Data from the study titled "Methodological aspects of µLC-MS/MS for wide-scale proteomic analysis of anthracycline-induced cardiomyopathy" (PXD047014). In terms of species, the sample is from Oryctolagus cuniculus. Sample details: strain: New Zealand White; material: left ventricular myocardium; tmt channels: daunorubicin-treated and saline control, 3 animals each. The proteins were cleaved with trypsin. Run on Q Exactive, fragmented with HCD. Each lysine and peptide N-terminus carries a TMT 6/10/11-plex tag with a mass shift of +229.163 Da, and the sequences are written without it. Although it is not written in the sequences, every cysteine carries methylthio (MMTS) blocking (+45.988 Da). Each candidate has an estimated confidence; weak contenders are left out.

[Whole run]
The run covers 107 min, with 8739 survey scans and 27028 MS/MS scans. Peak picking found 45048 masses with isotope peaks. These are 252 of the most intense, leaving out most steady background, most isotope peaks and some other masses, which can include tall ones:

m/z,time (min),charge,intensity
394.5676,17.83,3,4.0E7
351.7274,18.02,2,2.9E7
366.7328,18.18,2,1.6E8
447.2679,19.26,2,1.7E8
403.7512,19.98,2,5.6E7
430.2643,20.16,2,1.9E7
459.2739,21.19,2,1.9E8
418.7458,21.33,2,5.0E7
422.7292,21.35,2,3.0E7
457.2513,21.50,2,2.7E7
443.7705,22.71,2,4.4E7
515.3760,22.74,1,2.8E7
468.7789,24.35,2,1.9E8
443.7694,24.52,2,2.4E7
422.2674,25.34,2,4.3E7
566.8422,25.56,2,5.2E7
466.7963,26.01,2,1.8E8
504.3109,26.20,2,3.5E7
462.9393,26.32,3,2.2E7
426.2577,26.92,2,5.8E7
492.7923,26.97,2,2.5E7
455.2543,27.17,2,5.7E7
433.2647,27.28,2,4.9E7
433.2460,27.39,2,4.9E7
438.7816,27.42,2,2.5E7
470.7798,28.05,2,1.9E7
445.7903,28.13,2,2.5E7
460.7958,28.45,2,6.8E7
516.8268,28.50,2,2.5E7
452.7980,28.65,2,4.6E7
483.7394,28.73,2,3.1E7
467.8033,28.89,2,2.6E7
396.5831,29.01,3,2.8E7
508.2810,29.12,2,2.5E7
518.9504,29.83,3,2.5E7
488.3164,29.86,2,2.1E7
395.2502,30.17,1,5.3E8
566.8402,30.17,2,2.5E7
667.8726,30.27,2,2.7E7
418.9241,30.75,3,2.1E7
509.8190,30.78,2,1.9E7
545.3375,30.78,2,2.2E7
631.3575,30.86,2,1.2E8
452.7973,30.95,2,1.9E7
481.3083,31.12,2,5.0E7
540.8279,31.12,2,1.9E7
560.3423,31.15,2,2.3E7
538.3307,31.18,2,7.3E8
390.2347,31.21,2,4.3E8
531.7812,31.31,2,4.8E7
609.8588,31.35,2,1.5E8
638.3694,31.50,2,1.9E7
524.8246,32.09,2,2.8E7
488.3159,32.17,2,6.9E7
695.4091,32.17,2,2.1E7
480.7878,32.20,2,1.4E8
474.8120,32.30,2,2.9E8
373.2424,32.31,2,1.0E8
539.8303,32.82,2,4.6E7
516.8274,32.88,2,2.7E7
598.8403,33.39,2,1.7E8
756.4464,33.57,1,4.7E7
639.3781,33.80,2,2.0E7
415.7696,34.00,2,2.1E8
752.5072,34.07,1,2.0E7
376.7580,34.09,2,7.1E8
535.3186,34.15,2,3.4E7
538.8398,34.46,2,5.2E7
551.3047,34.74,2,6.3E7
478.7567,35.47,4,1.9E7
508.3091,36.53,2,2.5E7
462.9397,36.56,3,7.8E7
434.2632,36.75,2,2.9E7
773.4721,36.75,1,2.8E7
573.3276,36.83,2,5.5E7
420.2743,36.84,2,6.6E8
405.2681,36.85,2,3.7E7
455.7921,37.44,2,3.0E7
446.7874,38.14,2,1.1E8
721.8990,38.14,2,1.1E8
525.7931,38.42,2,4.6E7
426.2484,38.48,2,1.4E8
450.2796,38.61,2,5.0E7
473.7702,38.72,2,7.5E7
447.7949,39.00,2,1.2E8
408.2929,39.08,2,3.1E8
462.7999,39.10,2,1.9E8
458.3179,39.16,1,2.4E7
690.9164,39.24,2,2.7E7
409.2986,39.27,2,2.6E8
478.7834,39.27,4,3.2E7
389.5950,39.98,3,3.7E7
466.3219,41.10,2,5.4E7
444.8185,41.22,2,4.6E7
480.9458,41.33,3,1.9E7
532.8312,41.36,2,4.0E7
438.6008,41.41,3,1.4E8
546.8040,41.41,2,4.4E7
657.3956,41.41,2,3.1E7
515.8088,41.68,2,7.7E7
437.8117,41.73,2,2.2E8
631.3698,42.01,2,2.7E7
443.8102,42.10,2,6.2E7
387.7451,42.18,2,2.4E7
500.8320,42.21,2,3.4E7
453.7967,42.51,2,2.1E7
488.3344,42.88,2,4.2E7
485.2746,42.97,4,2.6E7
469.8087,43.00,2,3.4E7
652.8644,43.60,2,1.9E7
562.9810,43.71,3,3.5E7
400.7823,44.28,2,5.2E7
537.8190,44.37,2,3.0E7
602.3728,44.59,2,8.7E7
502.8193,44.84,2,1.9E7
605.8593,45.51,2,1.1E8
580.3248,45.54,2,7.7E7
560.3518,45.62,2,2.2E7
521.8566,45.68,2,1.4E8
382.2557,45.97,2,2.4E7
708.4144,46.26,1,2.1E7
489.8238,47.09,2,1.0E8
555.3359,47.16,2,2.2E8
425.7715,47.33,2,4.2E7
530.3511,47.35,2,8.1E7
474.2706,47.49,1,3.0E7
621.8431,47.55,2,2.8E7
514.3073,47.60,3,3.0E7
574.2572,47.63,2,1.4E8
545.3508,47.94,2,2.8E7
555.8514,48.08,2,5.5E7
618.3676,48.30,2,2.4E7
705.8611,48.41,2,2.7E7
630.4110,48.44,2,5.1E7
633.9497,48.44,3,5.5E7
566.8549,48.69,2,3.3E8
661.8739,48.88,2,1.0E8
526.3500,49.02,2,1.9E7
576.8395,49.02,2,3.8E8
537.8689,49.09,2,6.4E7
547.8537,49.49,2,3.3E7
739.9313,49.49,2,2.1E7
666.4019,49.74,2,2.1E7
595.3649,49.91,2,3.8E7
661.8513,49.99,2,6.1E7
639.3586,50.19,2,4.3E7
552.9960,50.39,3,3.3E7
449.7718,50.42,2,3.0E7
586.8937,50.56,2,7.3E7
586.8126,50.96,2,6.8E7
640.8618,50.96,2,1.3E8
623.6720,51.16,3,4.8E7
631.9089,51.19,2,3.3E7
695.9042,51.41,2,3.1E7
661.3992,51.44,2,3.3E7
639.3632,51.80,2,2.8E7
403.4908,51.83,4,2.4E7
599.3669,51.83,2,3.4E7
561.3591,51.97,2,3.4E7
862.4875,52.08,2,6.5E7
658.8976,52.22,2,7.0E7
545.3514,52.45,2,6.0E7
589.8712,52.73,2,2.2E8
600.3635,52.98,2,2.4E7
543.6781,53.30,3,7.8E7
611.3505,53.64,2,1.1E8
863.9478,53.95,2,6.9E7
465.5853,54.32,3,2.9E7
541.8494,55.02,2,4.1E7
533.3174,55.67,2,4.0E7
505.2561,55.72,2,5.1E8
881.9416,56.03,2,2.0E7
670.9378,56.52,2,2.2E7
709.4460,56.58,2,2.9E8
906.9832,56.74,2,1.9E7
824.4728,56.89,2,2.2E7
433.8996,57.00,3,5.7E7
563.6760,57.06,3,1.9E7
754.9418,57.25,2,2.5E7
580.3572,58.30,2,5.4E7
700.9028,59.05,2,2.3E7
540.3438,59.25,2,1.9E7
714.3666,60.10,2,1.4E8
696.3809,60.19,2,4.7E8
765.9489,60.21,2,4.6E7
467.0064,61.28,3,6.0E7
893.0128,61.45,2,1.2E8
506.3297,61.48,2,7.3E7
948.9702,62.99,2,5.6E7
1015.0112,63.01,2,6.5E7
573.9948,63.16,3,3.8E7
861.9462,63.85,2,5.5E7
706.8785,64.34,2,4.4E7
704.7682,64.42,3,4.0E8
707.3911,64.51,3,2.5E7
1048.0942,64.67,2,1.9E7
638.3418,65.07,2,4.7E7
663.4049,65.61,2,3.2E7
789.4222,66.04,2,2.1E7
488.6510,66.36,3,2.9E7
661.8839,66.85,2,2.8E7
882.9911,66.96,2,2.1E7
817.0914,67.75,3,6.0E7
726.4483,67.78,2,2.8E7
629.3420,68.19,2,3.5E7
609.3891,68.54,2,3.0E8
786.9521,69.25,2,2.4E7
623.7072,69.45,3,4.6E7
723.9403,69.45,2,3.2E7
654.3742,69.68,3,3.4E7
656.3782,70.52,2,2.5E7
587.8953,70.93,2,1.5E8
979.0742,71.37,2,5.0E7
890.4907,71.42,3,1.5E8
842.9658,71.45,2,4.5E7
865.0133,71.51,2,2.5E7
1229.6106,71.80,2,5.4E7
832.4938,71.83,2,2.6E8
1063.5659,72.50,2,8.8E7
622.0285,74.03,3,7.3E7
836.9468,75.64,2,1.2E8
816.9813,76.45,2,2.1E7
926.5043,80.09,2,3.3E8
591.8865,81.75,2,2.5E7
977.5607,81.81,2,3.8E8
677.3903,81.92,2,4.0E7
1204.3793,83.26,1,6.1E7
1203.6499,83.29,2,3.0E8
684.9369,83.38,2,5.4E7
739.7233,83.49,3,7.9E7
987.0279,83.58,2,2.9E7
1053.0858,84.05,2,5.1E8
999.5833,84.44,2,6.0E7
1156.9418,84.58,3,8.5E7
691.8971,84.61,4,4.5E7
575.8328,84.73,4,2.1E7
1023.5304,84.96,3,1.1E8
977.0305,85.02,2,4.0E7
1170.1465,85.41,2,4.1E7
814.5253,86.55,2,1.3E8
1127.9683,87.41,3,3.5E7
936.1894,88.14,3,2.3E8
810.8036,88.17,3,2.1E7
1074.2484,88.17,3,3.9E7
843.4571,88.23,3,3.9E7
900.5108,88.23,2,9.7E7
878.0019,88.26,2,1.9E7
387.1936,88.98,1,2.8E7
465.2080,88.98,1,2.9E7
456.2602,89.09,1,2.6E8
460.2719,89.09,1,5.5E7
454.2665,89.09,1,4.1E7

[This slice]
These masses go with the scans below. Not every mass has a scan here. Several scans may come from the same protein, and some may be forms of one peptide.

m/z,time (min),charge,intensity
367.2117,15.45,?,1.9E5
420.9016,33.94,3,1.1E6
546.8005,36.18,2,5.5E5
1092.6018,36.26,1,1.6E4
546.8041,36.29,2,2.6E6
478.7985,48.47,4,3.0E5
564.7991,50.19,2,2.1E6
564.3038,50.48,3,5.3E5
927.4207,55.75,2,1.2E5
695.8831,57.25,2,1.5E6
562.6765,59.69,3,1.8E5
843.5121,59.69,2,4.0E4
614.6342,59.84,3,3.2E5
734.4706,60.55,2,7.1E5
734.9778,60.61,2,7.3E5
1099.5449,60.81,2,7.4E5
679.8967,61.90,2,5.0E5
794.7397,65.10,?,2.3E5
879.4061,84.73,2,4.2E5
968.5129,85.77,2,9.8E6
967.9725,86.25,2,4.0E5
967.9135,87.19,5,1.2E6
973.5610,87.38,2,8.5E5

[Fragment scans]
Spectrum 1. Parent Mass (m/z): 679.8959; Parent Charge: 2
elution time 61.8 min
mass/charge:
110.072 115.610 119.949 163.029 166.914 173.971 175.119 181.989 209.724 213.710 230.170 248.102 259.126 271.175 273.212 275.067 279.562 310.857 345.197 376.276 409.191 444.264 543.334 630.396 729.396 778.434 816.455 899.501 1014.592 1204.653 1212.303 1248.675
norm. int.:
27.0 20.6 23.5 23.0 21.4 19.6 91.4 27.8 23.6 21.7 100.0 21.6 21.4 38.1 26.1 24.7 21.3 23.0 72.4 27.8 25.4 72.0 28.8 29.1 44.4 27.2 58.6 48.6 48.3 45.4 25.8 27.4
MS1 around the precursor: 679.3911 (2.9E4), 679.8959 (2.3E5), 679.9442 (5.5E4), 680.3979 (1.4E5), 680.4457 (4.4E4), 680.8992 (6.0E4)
Peak assignments: 175.119 (y(1) +R), 630.396 (y(6)), 816.455 (y(8) +GE), 1014.592 (y(10) +VV), 345.197 (b(1) +D), 444.264 (b(2) +V), 543.334 (b(3) +V), 729.396 (b(5) +GE), 899.501 (b(7) +LG), 271.175 (y(2)-NH3), 230.170 (whole tag)
Best candidate: DVVGELGTAIR (prob. 99%)
Protein: alpha-L-fucosidase (FUCA1, A0A5F9C906)

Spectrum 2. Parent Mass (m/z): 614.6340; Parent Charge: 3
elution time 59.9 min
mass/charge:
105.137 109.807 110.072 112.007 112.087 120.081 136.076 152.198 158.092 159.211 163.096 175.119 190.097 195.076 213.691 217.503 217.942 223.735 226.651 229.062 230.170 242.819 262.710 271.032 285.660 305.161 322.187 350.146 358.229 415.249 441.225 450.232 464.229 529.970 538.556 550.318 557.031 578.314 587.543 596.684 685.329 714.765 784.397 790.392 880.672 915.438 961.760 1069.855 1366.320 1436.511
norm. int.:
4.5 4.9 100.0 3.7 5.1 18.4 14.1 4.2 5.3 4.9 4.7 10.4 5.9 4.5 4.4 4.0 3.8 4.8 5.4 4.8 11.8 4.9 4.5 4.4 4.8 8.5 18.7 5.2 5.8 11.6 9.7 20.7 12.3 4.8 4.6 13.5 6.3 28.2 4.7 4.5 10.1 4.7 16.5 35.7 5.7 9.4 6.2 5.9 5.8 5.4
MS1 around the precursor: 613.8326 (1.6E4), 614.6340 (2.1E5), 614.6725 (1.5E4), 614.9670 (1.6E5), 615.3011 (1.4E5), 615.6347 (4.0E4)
Peak assignments: 175.119 (y(1) +R), 322.187 (y(2) +F), 685.329 (y(5) +FSE), 784.397 (y(6) +V), 915.438 (y(7) +M), 358.229 (b(1) +Q), 415.249 (b(2) +G), 578.314 (b(3) +Y), 790.392 (b(5) +PD), 464.229 (b(6)²⁺ +H), 158.092 (y(1)-NH3), 305.161 (y(2)-NH3), 550.318 (a(3)), 350.146 (internal PDH), 110.072 (immonium H), 112.087 (immonium R-NH3), 120.081 (immonium F), 136.076 (immonium Y), 230.170 (whole tag)
Best candidate: QGYPDHMVFSEFR (prob. 99%)
Protein: Myosin XVIIIA (MYO18A, A0A5F9D4G0)

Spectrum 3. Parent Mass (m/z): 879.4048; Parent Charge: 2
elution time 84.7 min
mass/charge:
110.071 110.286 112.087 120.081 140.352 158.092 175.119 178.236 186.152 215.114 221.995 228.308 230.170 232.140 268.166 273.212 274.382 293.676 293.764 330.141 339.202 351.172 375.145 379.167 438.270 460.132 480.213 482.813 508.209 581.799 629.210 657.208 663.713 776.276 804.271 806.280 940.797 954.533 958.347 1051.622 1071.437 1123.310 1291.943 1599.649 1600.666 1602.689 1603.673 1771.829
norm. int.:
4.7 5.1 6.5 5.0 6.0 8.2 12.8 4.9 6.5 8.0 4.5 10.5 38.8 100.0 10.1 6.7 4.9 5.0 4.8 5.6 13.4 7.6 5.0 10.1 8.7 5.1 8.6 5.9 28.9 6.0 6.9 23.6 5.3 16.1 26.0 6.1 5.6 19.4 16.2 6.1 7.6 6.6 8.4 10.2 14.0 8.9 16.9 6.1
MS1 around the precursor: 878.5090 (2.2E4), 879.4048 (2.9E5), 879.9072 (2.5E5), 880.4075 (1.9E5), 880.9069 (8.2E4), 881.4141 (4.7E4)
Peak assignments: 175.119 (y(1) +R), 232.140 (y(2) +G), 954.533 (y(10)), 379.167 (b(1) +C), 508.209 (b(2) +E), 657.208 (b(3) +C), 804.271 (b(4) +F), 958.347 (b(6) +PG), 1071.437 (b(7) +L), 158.092 (y(1)-NH3), 215.114 (y(2)-NH3), 330.141 (y(3)-NH3), 351.172 (a(1)), 480.213 (a(2)), 629.210 (a(3)), 776.276 (a(4)), 268.166 (internal PGL), 339.202 (internal PGLA), 438.270 (internal PGLAV), 112.087 (immonium R-NH3), 120.081 (immonium F), 230.170 (whole tag)
Best candidate: CECFPGLAVGLDGR (prob. 99%)
Protein: Fibrillin-1 (FBN1, G1SKM2)

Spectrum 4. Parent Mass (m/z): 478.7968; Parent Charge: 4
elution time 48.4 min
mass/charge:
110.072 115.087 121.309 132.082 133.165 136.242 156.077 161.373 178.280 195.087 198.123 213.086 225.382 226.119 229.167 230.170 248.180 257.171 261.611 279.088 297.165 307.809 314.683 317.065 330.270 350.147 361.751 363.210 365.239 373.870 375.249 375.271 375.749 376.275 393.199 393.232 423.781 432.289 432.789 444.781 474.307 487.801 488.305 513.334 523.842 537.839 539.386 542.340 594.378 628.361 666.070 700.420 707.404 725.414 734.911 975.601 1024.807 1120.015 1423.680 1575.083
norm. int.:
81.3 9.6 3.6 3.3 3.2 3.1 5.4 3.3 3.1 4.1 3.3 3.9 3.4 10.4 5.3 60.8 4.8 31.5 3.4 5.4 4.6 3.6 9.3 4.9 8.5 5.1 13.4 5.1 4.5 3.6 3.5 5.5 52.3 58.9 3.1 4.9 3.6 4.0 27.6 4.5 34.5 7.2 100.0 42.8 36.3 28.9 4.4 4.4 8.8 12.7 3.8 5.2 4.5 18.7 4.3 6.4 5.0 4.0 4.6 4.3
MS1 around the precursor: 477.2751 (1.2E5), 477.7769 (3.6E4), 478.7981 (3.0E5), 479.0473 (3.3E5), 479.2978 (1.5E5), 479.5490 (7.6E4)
Peak assignments: 376.275 (y(1) +K), 513.334 (y(2) +H), 257.171 (y(2)²⁺), 628.361 (y(3) +D), 314.683 (y(3)²⁺), 725.414 (y(4) +P), 363.210 (y(4)²⁺), 393.232 (b(1) +Y), 375.749 (b(2)²⁺ +K), 975.601 (b(4) +PQ), 488.305 (b(4)²⁺), 537.839 (b(5)²⁺ +V), 594.378 (b(6)²⁺ +L), 700.420 (b(8)²⁺ +PD), 707.404 (y(4)-H2O), 365.239 (a(1)), 198.123 (internal PQ-CO), 213.086 (internal PD), 226.119 (internal PQ), 350.147 (internal PDH), 110.072 (immonium H), 230.170 (whole tag)
Best candidate: YKPQVLPDHK (prob. 99%)
Protein: alpha-L-fucosidase (FUCA1, A0A5F9C906)

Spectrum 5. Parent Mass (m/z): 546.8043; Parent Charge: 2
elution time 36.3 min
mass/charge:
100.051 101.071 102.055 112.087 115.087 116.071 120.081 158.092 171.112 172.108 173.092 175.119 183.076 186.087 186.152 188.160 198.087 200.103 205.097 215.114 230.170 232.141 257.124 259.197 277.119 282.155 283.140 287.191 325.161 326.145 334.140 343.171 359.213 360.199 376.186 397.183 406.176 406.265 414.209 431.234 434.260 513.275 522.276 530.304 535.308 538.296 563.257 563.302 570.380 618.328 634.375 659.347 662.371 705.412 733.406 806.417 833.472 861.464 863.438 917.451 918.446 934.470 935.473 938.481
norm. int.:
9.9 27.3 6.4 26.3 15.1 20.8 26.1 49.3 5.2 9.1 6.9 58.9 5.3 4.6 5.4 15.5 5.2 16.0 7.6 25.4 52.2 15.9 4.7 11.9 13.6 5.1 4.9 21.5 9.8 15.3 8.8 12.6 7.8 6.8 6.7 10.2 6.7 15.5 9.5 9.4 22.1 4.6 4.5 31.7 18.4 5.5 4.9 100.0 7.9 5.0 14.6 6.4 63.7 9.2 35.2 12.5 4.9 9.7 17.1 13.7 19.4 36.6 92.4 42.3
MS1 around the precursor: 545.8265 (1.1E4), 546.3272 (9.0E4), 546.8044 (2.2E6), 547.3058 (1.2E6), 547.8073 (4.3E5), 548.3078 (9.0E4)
Peak assignments: 175.119 (y(1) +R), 232.141 (y(2) +G), 360.199 (y(3) +Q), 431.234 (y(4) +A), 530.304 (y(5) +V), 659.347 (y(6) +E), 806.417 (y(7) +F), 287.191 (b(1) +G), 434.260 (b(2) +F), 563.302 (b(3) +E), 662.371 (b(4) +V), 733.406 (b(5) +A), 861.464 (b(6) +Q), 158.092 (y(1)-NH3), 215.114 (y(2)-NH3), 343.171 (y(3)-NH3), 414.209 (y(4)-NH3), 513.275 (y(5)-NH3), 259.197 (a(1)), 406.265 (a(2)), 535.308 (a(3)), 634.375 (a(4)), 705.412 (a(5)), 833.472 (a(6)), 171.112 (internal VA), 172.108 (internal AQ-CO), 186.087 (internal QG), 200.103 (internal AQ), 257.124 (internal AQG), 277.119 (internal FE), 376.186 (internal FEV), 101.071 (immonium Q), 102.055 (immonium E), 112.087 (immonium R-NH3), 120.081 (immonium F), 230.170 (whole tag)
Best candidate: GFEVAQGR (prob. 99%)
Protein: Acyl-CoA dehydrogenase family member 10 (ACAD10, G1T161)

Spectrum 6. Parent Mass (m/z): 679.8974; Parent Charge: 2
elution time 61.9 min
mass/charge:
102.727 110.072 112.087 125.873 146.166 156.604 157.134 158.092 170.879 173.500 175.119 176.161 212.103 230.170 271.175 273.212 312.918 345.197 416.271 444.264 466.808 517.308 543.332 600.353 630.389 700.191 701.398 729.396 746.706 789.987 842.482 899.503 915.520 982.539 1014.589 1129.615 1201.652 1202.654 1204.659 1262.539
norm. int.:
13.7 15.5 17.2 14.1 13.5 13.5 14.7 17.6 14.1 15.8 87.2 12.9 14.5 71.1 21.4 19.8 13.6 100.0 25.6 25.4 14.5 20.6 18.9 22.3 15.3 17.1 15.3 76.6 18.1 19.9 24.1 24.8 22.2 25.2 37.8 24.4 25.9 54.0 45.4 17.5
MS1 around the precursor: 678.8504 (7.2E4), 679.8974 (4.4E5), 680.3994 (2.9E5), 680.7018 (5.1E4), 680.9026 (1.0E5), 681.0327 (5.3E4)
The same precursor as scan 1 and at about the same time. Shared peaks include scan 1's b(1), b(2), b(3), b(5), b(7), y(1), y(6) and y(10).
Peak assignments: 175.119 (y(1) +R), 517.308 (y(5)), 630.389 (y(6) +L), 915.520 (y(9) +VGE), 1014.589 (y(10) +V), 345.197 (b(1) +D), 444.264 (b(2) +V), 543.332 (b(3) +V), 600.353 (b(4) +G), 729.396 (b(5) +E), 842.482 (b(6) +L), 899.503 (b(7) +G), 158.092 (y(1)-NH3), 271.175 (y(2)-NH3), 982.539 (b(8)-H2O), 416.271 (a(2)), 701.398 (a(5)), 112.087 (immonium R-NH3), 230.170 (whole tag)
Best candidate: DVVGELGTAIR (prob. 99%)
Protein: alpha-L-fucosidase (FUCA1, A0A5F9C906)

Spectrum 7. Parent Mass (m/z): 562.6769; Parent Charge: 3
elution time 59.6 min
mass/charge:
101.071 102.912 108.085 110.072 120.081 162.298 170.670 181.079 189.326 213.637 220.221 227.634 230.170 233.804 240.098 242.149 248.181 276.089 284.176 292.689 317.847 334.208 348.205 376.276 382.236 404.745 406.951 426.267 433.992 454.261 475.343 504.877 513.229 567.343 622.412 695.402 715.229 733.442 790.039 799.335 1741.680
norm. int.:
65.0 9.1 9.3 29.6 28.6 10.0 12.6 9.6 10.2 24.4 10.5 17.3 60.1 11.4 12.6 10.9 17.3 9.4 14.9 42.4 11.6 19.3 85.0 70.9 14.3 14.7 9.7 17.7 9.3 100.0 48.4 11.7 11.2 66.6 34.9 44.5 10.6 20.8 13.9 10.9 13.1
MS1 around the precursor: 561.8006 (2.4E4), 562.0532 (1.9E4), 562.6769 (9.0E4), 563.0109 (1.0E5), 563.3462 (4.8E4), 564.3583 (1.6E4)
Peak assignments: 376.276 (y(1) +K), 475.343 (y(2) +V), 622.412 (y(3) +F), 454.261 (b(2) +SH), 227.634 (b(2)²⁺), 567.343 (b(3) +L), 284.176 (b(3)²⁺), 695.402 (b(4) +Q), 348.205 (b(4)²⁺), 404.745 (b(5)²⁺ +L), 733.442 (y(4)-NH3), 426.267 (a(2)), 242.149 (internal LQ), 101.071 (immonium Q), 110.072 (immonium H), 120.081 (immonium F), 230.170 (whole tag)
Best candidate: SHLQLQQFVK (prob. 99%)
Protein: Cytochrome P450 2J1 (CYP2J1, P52786)

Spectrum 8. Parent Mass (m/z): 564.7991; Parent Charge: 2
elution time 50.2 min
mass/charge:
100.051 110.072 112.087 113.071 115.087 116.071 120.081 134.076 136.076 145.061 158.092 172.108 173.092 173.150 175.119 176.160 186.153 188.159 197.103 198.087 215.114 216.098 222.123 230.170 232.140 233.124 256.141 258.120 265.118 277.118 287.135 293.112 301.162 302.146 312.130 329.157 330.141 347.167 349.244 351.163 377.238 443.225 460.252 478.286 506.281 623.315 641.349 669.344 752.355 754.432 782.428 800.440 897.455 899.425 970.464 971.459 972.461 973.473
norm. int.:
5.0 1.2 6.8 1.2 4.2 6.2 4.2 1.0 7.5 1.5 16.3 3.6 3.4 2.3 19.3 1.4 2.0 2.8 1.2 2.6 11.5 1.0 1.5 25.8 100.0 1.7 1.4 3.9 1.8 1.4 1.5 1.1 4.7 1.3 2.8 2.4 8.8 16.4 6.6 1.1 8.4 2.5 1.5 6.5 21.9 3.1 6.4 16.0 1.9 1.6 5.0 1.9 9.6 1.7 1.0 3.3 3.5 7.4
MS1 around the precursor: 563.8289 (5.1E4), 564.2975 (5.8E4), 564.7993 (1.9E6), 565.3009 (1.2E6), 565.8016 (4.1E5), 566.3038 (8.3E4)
Peak assignments: 175.119 (y(1) +R), 232.140 (y(2) +G), 347.167 (y(3) +N[+0.9840]), 460.252 (y(4) +L), 623.315 (y(5) +Y), 752.355 (y(6) +E), 377.238 (b(1) +F), 506.281 (b(2) +E), 669.344 (b(3) +Y), 782.428 (b(4) +L), 897.455 (b(5) +N[+0.9840]), 158.092 (y(1)-NH3), 215.114 (y(2)-NH3), 329.157 (y(3)-H2O), 330.141 (y(3)-NH3), 443.225 (y(4)-NH3), 349.244 (a(1)), 478.286 (a(2)), 641.349 (a(3)), 754.432 (a(4)), 265.118 (internal EY-CO), 293.112 (internal EY), 112.087 (immonium R-NH3), 120.081 (immonium F), 136.076 (immonium Y), 230.170 (whole tag)
Best candidate: FEYLN[+0.9840]GR (prob. 99%)
Protein: Plasminogen (PLG, G1U9Q9)

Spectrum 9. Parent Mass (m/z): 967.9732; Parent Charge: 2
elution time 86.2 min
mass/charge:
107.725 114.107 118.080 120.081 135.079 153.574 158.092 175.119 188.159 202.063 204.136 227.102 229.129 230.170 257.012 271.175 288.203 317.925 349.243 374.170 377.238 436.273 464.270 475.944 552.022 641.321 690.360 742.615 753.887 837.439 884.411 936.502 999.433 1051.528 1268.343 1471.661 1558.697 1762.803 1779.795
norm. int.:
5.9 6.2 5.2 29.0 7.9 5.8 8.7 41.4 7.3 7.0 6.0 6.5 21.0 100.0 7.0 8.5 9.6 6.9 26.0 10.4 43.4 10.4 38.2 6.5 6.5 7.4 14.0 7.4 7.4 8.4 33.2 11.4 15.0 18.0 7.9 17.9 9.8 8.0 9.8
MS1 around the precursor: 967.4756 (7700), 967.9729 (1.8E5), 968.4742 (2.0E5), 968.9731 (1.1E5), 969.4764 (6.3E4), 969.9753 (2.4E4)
Peak assignments: 175.119 (y(1) +R), 288.203 (y(2) +L), 884.411 (y(7)), 999.433 (y(8) +D), 1471.661 (y(12)), 1558.697 (y(13) +S), 377.238 (b(1) +F), 464.270 (b(2) +S), 690.360 (b(4) +PE), 837.439 (b(5) +F), 936.502 (b(6) +V), 1051.528 (b(7) +D), 158.092 (y(1)-NH3), 271.175 (y(2)-NH3), 349.243 (a(1)), 436.273 (a(2)), 227.102 (internal PE), 374.170 (internal PEF), 120.081 (immonium F), 230.170 (whole tag)
Best candidate: FSPEFVDFTAQCLR (prob. 99%)
Protein: mitogen-activated protein kinase kinase (MAP2K3, A0A5F9CBG9)

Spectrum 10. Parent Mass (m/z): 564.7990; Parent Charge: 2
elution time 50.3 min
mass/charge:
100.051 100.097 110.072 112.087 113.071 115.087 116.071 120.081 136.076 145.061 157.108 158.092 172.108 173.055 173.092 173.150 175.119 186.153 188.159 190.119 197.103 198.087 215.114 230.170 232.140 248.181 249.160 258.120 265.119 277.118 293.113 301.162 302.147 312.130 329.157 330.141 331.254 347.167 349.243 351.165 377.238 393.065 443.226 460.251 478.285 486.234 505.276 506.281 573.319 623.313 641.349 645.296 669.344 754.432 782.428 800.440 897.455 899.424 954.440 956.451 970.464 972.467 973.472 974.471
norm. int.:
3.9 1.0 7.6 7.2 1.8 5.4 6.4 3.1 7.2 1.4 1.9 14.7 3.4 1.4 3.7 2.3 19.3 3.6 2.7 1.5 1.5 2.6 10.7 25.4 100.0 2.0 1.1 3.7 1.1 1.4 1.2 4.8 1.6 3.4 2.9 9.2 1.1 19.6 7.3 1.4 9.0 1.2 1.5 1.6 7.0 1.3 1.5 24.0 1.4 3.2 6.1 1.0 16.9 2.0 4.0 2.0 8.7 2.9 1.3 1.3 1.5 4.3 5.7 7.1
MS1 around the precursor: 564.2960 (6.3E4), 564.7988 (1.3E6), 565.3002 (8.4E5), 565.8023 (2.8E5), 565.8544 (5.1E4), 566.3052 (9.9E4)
Same precursor as scan 8 and at about the same time. The peaks in common include that scan's b(3), b(4), b(5), y(1), y(2), y(3), y(4) and y(5).
Peak assignments: 175.119 (y(1) +R), 232.140 (y(2) +G), 347.167 (y(3) +N[+0.9840]), 460.251 (y(4) +L), 623.313 (y(5) +Y), 377.238 (b(1) +F), 506.281 (b(2) +E), 669.344 (b(3) +Y), 782.428 (b(4) +L), 897.455 (b(5) +N[+0.9840]), 157.108 (y(1)-H2O), 158.092 (y(1)-NH3), 215.114 (y(2)-NH3), 329.157 (y(3)-H2O), 330.141 (y(3)-NH3), 443.226 (y(4)-NH3), 349.243 (a(1)), 478.285 (a(2)), 641.349 (a(3)), 754.432 (a(4)), 145.061 (internal N[+0.9840]G-CO), 173.055 (internal N[+0.9840]G), 265.119 (internal EY-CO), 293.113 (internal EY), 112.087 (immonium R-NH3), 120.081 (immonium F), 136.076 (immonium Y), 230.170 (whole tag)
Best candidate: FEYLN[+0.9840]GR (prob. 99%)
Protein: Plasminogen (PLG, G1U9Q9)

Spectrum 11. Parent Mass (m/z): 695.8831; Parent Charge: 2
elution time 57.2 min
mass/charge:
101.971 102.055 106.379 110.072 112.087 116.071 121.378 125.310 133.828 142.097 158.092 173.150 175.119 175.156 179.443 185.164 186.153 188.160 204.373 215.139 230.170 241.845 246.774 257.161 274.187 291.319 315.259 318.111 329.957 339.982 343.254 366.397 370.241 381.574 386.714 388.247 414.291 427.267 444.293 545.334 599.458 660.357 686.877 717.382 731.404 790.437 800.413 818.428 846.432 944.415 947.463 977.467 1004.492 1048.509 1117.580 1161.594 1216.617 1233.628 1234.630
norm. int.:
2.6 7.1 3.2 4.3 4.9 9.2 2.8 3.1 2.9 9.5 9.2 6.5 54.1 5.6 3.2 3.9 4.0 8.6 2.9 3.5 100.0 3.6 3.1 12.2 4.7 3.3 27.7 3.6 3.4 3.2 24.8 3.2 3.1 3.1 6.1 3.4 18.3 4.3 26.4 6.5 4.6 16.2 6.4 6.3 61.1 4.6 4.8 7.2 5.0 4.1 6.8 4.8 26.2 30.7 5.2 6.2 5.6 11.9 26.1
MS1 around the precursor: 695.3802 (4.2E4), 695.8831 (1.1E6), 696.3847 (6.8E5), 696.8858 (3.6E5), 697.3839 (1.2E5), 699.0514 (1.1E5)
Peak assignments: 175.119 (y(1) +R), 274.187 (y(2) +V), 444.293 (y(4) +GL), 731.404 (y(7) +GTE), 846.432 (y(8) +D), 977.467 (y(9) +M), 1048.509 (y(10) +A), 343.254 (b(1) +I), 414.291 (b(2) +A), 545.334 (b(3) +M), 660.357 (b(4) +D), 717.382 (b(5) +G), 818.428 (b(6) +T), 947.463 (b(7) +E), 1004.492 (b(8) +G), 1117.580 (b(9) +L), 158.092 (y(1)-NH3), 257.161 (y(2)-NH3), 370.241 (y(3)-NH3), 427.267 (y(4)-NH3), 800.413 (b(6)-H2O), 315.259 (a(1)), 790.437 (a(6)), 686.877 (parent-H2O²⁺), 318.111 (internal AMD), 102.055 (immonium E), 112.087 (immonium R-NH3), 230.170 (whole tag)
Best candidate: IAMDGTEGLVR (prob. 99%)
Protein: ATP synthase subunit beta (ATP5F1B, G1SQA8)

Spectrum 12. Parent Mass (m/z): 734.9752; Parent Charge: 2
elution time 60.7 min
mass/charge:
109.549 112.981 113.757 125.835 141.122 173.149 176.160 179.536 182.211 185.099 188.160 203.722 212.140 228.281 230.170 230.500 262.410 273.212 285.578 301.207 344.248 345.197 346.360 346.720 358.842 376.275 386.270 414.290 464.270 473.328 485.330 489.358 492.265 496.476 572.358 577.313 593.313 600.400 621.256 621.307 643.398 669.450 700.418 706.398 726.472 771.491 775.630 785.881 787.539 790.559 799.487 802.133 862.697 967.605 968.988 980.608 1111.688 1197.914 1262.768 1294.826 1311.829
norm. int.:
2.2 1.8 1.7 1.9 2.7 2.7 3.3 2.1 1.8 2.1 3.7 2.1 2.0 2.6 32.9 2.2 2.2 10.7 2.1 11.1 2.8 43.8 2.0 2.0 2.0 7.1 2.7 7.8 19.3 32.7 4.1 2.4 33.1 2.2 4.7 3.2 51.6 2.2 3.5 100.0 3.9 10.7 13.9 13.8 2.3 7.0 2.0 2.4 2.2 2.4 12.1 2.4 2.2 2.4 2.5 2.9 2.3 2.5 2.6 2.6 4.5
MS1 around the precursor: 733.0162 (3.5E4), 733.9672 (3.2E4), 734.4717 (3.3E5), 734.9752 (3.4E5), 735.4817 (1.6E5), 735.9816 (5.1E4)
Peak assignments: 376.275 (y(1) +K), 473.328 (y(2) +P), 669.450 (y(4) +PV), 301.207 (b(1) +A), 414.290 (b(2) +L), 485.330 (b(3) +A), 572.358 (b(4) +S), 643.398 (b(5) +A), 700.418 (b(6) +G), 799.487 (b(7) +V), 273.212 (a(1)), 771.491 (a(7)), 230.170 (whole tag)
Best candidate: ALASAGVPVPK via the M+1 peak (prob. 90%)
Protein: Acyl-CoA dehydrogenase family member 10 (ACAD10, G1T161)

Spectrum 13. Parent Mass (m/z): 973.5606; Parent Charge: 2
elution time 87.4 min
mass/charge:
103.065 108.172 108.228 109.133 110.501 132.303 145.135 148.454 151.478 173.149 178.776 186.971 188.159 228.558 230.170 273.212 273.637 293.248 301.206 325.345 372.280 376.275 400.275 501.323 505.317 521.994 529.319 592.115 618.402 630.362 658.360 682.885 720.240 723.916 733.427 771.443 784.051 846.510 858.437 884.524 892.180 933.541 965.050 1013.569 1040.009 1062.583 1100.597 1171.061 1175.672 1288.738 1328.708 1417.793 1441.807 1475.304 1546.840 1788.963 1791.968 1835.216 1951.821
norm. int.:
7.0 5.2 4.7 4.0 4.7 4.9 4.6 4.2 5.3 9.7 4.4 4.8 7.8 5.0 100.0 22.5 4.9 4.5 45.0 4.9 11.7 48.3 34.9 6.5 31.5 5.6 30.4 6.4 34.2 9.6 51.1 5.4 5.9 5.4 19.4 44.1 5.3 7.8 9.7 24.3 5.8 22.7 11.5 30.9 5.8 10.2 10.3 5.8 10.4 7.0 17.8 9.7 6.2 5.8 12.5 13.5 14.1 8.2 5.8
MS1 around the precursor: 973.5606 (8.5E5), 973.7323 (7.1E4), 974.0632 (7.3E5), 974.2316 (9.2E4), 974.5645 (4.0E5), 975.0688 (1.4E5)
Peak assignments: 376.275 (y(1) +K), 505.317 (y(2) +E), 618.402 (y(3) +L), 733.427 (y(4) +D), 846.510 (y(5) +L), 933.541 (y(6) +S), 1062.583 (y(7) +E), 1175.672 (y(8) +L), 1417.793 (y(10) +EL), 1546.840 (y(11) +E), 301.206 (b(1) +A), 400.275 (b(2) +V), 529.319 (b(3) +E), 658.360 (b(4) +E), 771.443 (b(5) +L), 884.524 (b(6) +L), 1013.569 (b(7) +E), 1100.597 (b(8) +S), 1328.708 (b(10) +LD), 1441.807 (b(11) +L), 273.212 (a(1)), 372.280 (a(2)), 501.323 (a(3)), 630.362 (a(4)), 965.050 (parent-NH3²⁺), 230.170 (whole tag)
Best candidate: AVEELLESLDLEK (prob. 99%)
Protein: Myosin XVIIIA (MYO18A, A0A5F9D4G0)

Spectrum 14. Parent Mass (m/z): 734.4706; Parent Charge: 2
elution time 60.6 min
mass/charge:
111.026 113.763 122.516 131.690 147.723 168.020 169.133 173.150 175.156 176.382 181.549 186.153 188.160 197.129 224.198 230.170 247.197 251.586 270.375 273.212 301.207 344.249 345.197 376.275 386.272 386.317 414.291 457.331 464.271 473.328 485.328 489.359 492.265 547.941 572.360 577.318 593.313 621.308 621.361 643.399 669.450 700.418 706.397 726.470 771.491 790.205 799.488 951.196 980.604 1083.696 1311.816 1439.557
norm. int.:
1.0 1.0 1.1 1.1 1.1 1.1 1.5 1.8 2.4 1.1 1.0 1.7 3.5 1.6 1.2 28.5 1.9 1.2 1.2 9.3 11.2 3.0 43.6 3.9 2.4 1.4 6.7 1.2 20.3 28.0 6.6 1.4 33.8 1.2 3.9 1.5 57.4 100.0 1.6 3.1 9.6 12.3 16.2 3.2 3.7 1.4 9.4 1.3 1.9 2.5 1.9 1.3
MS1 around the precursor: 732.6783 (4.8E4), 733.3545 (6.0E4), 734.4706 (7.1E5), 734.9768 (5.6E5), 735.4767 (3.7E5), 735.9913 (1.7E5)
Peak assignments: 376.275 (y(1) +K), 473.328 (y(2) +P), 669.450 (y(4) +PV), 301.207 (b(1) +A), 414.291 (b(2) +L), 485.328 (b(3) +A), 572.360 (b(4) +S), 643.399 (b(5) +A), 700.418 (b(6) +G), 799.488 (b(7) +V), 273.212 (a(1)), 457.331 (a(3)), 771.491 (a(7)), 230.170 (whole tag)
Best candidate: ALASAGVPVPK (prob. 99%)
Protein: Acyl-CoA dehydrogenase family member 10 (ACAD10, G1T161)

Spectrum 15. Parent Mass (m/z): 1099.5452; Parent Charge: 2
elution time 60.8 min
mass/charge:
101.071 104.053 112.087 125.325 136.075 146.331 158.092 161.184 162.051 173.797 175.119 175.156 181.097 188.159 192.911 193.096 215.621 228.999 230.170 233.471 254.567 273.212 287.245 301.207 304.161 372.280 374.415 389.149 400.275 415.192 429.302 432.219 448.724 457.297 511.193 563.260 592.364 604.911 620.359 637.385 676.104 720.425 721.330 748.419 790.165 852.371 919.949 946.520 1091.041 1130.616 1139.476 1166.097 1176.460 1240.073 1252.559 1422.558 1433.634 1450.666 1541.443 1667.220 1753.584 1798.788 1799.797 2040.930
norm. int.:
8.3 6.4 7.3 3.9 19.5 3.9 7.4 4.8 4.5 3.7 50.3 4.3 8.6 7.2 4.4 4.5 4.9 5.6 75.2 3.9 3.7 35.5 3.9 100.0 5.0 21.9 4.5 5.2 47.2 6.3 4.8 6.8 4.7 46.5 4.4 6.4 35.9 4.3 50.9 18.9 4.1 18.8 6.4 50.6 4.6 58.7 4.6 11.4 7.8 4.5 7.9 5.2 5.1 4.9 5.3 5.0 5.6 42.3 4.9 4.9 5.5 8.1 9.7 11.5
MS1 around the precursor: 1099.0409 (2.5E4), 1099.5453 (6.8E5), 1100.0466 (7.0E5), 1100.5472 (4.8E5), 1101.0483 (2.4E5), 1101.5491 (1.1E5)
Peak assignments: 175.119 (y(1) +R), 304.161 (y(2) +E), 432.219 (y(3) +Q), 563.260 (y(4) +M), 721.330 (y(6) +GT), 852.371 (y(7) +M), 1139.476 (y(10) +ATD), 1252.559 (y(11) +L), 1450.666 (y(13) +PT), 301.207 (b(1) +A), 400.275 (b(2) +V), 457.297 (b(3) +G), 620.359 (b(4) +Y), 748.419 (b(5) +Q), 946.520 (b(7) +PT), 158.092 (y(1)-NH3), 415.192 (y(3)-NH3), 1433.634 (y(13)-NH3), 273.212 (a(1)), 372.280 (a(2)), 429.302 (a(3)), 592.364 (a(4)), 720.425 (a(5)), 389.149 (internal MQE), 101.071 (immonium Q), 104.053 (immonium M), 112.087 (immonium R-NH3), 136.075 (immonium Y), 230.170 (whole tag)
Best candidate: AVGYQPTLATDMGTMQER (prob. 99%)
Protein: ATP synthase subunit beta (ATP5F1B, G1SQA8)

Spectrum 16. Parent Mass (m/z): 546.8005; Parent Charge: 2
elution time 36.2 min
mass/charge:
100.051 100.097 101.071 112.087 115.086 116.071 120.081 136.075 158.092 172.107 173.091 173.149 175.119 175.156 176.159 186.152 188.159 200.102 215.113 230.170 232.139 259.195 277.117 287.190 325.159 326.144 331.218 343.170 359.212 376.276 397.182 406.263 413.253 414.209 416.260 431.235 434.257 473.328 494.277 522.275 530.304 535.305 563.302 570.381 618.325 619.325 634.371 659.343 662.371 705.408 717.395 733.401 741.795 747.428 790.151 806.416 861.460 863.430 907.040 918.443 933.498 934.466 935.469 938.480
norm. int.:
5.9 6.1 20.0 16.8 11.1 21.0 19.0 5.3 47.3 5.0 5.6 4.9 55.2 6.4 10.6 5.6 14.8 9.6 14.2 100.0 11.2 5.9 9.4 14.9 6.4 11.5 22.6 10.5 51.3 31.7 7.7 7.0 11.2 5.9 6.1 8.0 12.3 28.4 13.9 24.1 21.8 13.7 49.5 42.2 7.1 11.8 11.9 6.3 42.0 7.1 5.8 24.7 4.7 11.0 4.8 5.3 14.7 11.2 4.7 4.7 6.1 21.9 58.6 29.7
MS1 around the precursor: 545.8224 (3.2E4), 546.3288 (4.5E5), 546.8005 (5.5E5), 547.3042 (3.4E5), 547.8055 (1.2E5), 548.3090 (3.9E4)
Same precursor as scan 5 and at about the same time. The peaks in common include that scan's b(5), b(6), y(1), y(2), y(4), y(5), y(6) and y(7).
Peak assignments: 175.119 (y(1) +R), 232.139 (y(2) +G), 431.235 (y(4) +AQ), 530.304 (y(5) +V), 659.343 (y(6) +E), 806.416 (y(7) +F), 287.190 (b(1) +G), 434.257 (b(2) +F), 563.302 (b(3) +E), 662.371 (b(4) +V), 733.401 (b(5) +A), 861.460 (b(6) +Q), 158.092 (y(1)-NH3), 215.113 (y(2)-NH3), 343.170 (y(3)-NH3), 414.209 (y(4)-NH3), 259.195 (a(1)), 406.263 (a(2)), 535.305 (a(3)), 634.371 (a(4)), 705.408 (a(5)), 101.071 (immonium Q), 112.087 (immonium R-NH3), 120.081 (immonium F), 230.170 (whole tag)
Best candidate: GFEVAQGR (prob. 90%)
Protein: Acyl-CoA dehydrogenase family member 10 (ACAD10, G1T161)

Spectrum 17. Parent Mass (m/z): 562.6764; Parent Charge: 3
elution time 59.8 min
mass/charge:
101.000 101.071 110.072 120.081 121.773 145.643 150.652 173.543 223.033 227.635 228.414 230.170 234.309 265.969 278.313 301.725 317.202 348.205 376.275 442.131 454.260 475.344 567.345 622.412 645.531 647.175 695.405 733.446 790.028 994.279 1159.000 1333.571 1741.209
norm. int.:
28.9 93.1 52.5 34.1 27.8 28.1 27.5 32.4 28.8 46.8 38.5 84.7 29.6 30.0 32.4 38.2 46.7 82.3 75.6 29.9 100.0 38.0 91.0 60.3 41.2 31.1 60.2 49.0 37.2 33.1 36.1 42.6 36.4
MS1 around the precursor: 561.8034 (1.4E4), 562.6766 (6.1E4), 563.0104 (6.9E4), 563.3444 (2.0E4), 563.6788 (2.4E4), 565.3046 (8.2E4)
The same precursor as scan 7 and at about the same time. The peaks in common include scan 7's b(2), b(2)²⁺, b(3), b(4), b(4)²⁺, y(1), y(2) and y(3).
Peak assignments: 376.275 (y(1) +K), 475.344 (y(2) +V), 622.412 (y(3) +F), 317.202 (b(1) +S), 454.260 (b(2) +H), 227.635 (b(2)²⁺), 567.345 (b(3) +L), 695.405 (b(4) +Q), 348.205 (b(4)²⁺), 733.446 (y(4)-NH3), 101.071 (immonium Q), 110.072 (immonium H), 120.081 (immonium F), 230.170 (whole tag)
Best candidate: SHLQLQQFVK (prob. 99%)
Protein: Cytochrome P450 2J1 (CYP2J1, P52786)

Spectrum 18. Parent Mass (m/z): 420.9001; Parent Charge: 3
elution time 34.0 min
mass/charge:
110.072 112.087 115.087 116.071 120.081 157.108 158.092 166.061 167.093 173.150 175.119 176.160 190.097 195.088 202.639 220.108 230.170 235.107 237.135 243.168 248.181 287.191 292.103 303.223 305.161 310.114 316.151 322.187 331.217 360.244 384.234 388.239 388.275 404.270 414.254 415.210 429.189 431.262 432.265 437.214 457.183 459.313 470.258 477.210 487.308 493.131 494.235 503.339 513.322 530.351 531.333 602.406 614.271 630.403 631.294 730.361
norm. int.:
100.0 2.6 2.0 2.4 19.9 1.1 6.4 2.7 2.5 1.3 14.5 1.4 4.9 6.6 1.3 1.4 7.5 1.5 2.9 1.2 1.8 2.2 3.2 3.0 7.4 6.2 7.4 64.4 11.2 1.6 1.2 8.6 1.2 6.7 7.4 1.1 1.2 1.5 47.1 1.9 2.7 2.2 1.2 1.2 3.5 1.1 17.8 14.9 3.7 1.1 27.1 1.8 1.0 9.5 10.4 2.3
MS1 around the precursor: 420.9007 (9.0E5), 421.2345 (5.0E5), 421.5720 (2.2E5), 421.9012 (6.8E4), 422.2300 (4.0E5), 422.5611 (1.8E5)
Peak assignments: 175.119 (y(1) +R), 322.187 (y(2) +F), 437.214 (y(3) +D), 494.235 (y(4) +G), 631.294 (y(5) +H), 316.151 (y(5)²⁺), 730.361 (y(6) +V), 331.217 (b(1) +T), 432.265 (b(2) +T), 531.333 (b(3) +V), 630.403 (b(4) +V), 384.234 (b(5)²⁺ +H), 470.258 (b(7)²⁺ +GD), 157.108 (y(1)-H2O), 158.092 (y(1)-NH3), 305.161 (y(2)-NH3), 477.210 (y(4)-NH3), 614.271 (y(5)-NH3), 414.254 (b(2)-H2O), 513.322 (b(3)-H2O), 303.223 (a(1)), 404.270 (a(2)), 503.339 (a(3)), 602.406 (a(4)), 167.093 (internal HG-CO), 195.088 (internal HG), 237.135 (internal VH), 310.114 (internal HGD), 457.183 (internal HGDF), 110.072 (immonium H), 112.087 (immonium R-NH3), 120.081 (immonium F), 230.170 (whole tag)
Best candidate: TTVVHGDFR (prob. 99%)
Protein: Acyl-CoA dehydrogenase family member 10 (ACAD10, G1T161)

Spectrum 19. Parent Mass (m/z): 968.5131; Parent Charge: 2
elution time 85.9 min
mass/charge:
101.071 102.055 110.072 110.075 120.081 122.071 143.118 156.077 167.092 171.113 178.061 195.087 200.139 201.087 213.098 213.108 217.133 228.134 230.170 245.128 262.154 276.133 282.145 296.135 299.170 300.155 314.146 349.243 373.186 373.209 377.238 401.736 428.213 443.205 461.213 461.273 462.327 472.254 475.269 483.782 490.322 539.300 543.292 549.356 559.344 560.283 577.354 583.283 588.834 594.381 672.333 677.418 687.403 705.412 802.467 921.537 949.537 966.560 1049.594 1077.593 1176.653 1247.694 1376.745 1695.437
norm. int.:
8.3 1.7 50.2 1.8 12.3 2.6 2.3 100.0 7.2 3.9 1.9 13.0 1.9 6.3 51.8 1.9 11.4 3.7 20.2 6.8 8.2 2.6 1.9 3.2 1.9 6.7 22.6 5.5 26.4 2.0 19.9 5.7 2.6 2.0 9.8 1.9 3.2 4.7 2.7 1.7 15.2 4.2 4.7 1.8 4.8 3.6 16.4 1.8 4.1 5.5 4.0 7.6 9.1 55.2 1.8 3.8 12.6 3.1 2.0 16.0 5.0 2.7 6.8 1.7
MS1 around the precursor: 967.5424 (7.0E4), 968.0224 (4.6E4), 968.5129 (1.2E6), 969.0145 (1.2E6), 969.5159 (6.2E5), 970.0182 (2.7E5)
Peak assignments: 156.077 (y(1) +H), 213.098 (y(2) +G), 314.146 (y(3) +T), 461.213 (y(4) +F), 560.283 (y(5) +V), 377.238 (b(1) +F), 490.322 (b(2) +L), 577.354 (b(3) +S), 705.412 (b(4) +Q), 802.467 (b(5) +P), 949.537 (b(6) +F), 1077.593 (b(7) +Q), 1176.653 (b(8) +V), 1247.694 (b(9) +A), 1376.745 (b(10) +E), 195.087 (y(2)-H2O), 296.135 (y(3)-H2O), 443.205 (y(4)-H2O), 559.344 (b(3)-H2O), 687.403 (b(4)-H2O), 349.243 (a(1)), 462.327 (a(2)), 549.356 (a(3)), 677.418 (a(4)), 921.537 (a(6)), 1049.594 (a(7)), 143.118 (internal VA-CO), 171.113 (internal VA), 200.139 (internal QV-CO), 201.087 (internal AE), 217.133 (internal PF-CO), 228.134 (internal QV), 245.128 (internal PF), 276.133 (internal FQ), 282.145 (internal VAE-H2O), 299.170 (internal QVA), 300.155 (internal VAE), 373.186 (internal QPF), 428.213 (internal QVAE), 472.254 (internal PFQV), 543.292 (internal PFQVA), 672.333 (internal PFQVAE), 101.071 (immonium Q), 102.055 (immonium E), 110.072 (immonium H), 120.081 (immonium F), 230.170 (whole tag)
Best candidate: FLSQPFQVAEVFTGH (prob. 99%)
Protein: ATP synthase subunit beta (ATP5F1B, G1SQA8)

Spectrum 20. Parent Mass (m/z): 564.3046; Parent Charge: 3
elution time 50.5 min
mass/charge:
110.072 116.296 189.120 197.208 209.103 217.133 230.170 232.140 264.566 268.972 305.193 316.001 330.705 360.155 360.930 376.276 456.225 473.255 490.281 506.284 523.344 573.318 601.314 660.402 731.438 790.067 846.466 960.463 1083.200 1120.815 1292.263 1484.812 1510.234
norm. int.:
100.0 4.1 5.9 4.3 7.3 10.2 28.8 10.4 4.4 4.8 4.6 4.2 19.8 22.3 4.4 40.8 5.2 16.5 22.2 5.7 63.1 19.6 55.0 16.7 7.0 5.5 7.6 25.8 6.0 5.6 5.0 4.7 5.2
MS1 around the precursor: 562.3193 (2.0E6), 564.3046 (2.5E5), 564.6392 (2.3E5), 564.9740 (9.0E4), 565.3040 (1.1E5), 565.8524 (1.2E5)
Peak assignments: 376.276 (y(1) +K), 523.344 (y(2) +F), 660.402 (y(3) +H), 330.705 (y(3)²⁺), 731.438 (y(4) +A), 846.466 (y(5) +D), 473.255 (b(3) +EGG), 601.314 (b(4) +Q), 960.463 (b(7) +PFD), 573.318 (a(4)), 209.103 (internal AH), 360.155 (internal PFD), 110.072 (immonium H), 230.170 (whole tag)
Best candidate: EGGQPFDAHFK (prob. 99%)
Protein: Cytochrome P450 2J1 (CYP2J1, P52786)

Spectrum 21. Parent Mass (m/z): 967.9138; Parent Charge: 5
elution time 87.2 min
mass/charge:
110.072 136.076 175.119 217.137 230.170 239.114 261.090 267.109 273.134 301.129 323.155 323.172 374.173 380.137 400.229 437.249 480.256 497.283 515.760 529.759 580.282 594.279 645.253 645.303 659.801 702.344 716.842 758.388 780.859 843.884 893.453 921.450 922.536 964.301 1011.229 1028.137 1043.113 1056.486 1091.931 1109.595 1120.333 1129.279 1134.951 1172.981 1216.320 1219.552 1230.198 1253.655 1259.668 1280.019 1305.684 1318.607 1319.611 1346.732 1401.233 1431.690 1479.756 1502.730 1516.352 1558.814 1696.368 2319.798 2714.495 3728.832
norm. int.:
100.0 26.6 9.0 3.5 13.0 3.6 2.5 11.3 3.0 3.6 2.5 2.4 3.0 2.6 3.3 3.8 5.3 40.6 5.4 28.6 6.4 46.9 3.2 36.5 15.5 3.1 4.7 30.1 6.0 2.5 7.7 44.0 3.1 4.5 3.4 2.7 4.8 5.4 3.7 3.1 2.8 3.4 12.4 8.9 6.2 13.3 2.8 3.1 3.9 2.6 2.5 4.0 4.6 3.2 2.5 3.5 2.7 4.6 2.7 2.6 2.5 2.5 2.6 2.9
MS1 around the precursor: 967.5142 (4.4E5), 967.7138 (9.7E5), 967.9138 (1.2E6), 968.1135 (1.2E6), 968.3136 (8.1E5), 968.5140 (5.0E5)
Peak assignments: 175.119 (y(1) +R), 400.229 (y(4) +PGA), 497.283 (y(5) +P), 1056.486 (y(10)), 1219.552 (y(11) +Y), 1502.730 (y(14) +ALV), 1109.595 (y(19)²⁺), 1091.931 (y(27)³⁺), 1216.320 (y(30)³⁺ +MIE), 645.303 (b(4)), 758.388 (b(5) +L), 921.450 (b(6) +Y), 529.759 (b(7)²⁺ +H), 594.279 (b(8)²⁺ +E), 1318.607 (b(9) +M), 659.801 (b(9)²⁺), 1431.690 (b(10) +I), 780.859 (b(11)²⁺ +E), 1134.951 (b(25)³⁺), 480.256 (y(5)-NH3), 843.884 (b(13)-H2O²⁺), 893.453 (a(6)), 239.114 (internal HE-CO), 261.090 (internal EM), 267.109 (internal HE), 273.134 (internal YH-CO), 301.129 (internal YH), 323.172 (internal PPGA), 374.173 (internal EMI), 110.072 (immonium H), 136.076 (immonium Y), 230.170 (whole tag), 1319.611 (b(9) M+1)
Best candidate: EGNDLYHEMIESGVINLKDATSKVALVYGQMNEPPGAR via the M+2 peak (prob. 85%)
Protein: ATP synthase subunit beta (ATP5F1B, G1SQA8)

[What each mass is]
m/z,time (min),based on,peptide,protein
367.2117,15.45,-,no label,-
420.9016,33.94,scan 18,TTVVHGDFR,ACAD10
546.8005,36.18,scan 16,GFEVAQGR,ACAD10
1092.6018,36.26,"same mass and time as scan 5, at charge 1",GFEVAQGR,ACAD10
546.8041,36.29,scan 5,GFEVAQGR,ACAD10
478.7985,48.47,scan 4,YKPQVLPDHK,FUCA1
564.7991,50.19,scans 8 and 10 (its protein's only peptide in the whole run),FEYLN[+0.9840]GR,PLG (rests on one peptide)
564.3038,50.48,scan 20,EGGQPFDAHFK,CYP2J1
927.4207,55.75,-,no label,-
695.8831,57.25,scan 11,IAMDGTEGLVR,ATP5F1B
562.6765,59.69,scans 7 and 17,SHLQLQQFVK,CYP2J1
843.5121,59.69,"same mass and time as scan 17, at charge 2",SHLQLQQFVK,CYP2J1
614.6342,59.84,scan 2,QGYPDHMVFSEFR,MYO18A
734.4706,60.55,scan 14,ALASAGVPVPK,ACAD10
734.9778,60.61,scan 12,ALASAGVPVPK via the M+1 peak,ACAD10
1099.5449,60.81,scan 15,AVGYQPTLATDMGTMQER,ATP5F1B
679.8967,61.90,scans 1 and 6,DVVGELGTAIR,FUCA1
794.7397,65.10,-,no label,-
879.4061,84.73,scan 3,CECFPGLAVGLDGR,FBN1
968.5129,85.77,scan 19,FLSQPFQVAEVFTGH,ATP5F1B
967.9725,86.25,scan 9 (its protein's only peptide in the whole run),FSPEFVDFTAQCLR,MAP2K3 (rests on one peptide)
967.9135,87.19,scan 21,EGNDLYHEMIESGVINLKDATSKVALVYGQMNEPPGAR via the M+2 peak,ATP5F1B
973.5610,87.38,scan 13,AVEELLESLDLEK,MYO18A

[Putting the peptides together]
- Scans 1, 4 and 6: 2 peptides of alpha-L-fucosidase (FUCA1, A0A5F9C906). These scans cover residues 149-159 and 269-278 of its 528 residues.
- Scans 2 and 13: 2 peptides of Myosin XVIIIA (MYO18A, A0A5F9D4G0). These scans cover residues 1109-1121 and 1147-1159 of its 2435 residues.
- Scans 5, 12, 14, 16 and 18: 3 peptides of Acyl-CoA dehydrogenase family member 10 (ACAD10, G1T161). These scans cover residues 342-352, 464-472 and 908-915 of its 1061 residues.
- Scans 7, 17 and 20: 2 peptides of Cytochrome P450 2J1 (CYP2J1, P52786). These scans cover residues 64-73 and 173-183 of its 501 residues.
- Scans 11, 15, 19 and 21: 4 peptides of ATP synthase subunit beta (ATP5F1B, G1SQA8). These scans cover residues 111-121, 242-279, 328-345 and 463-477 of its 528 residues.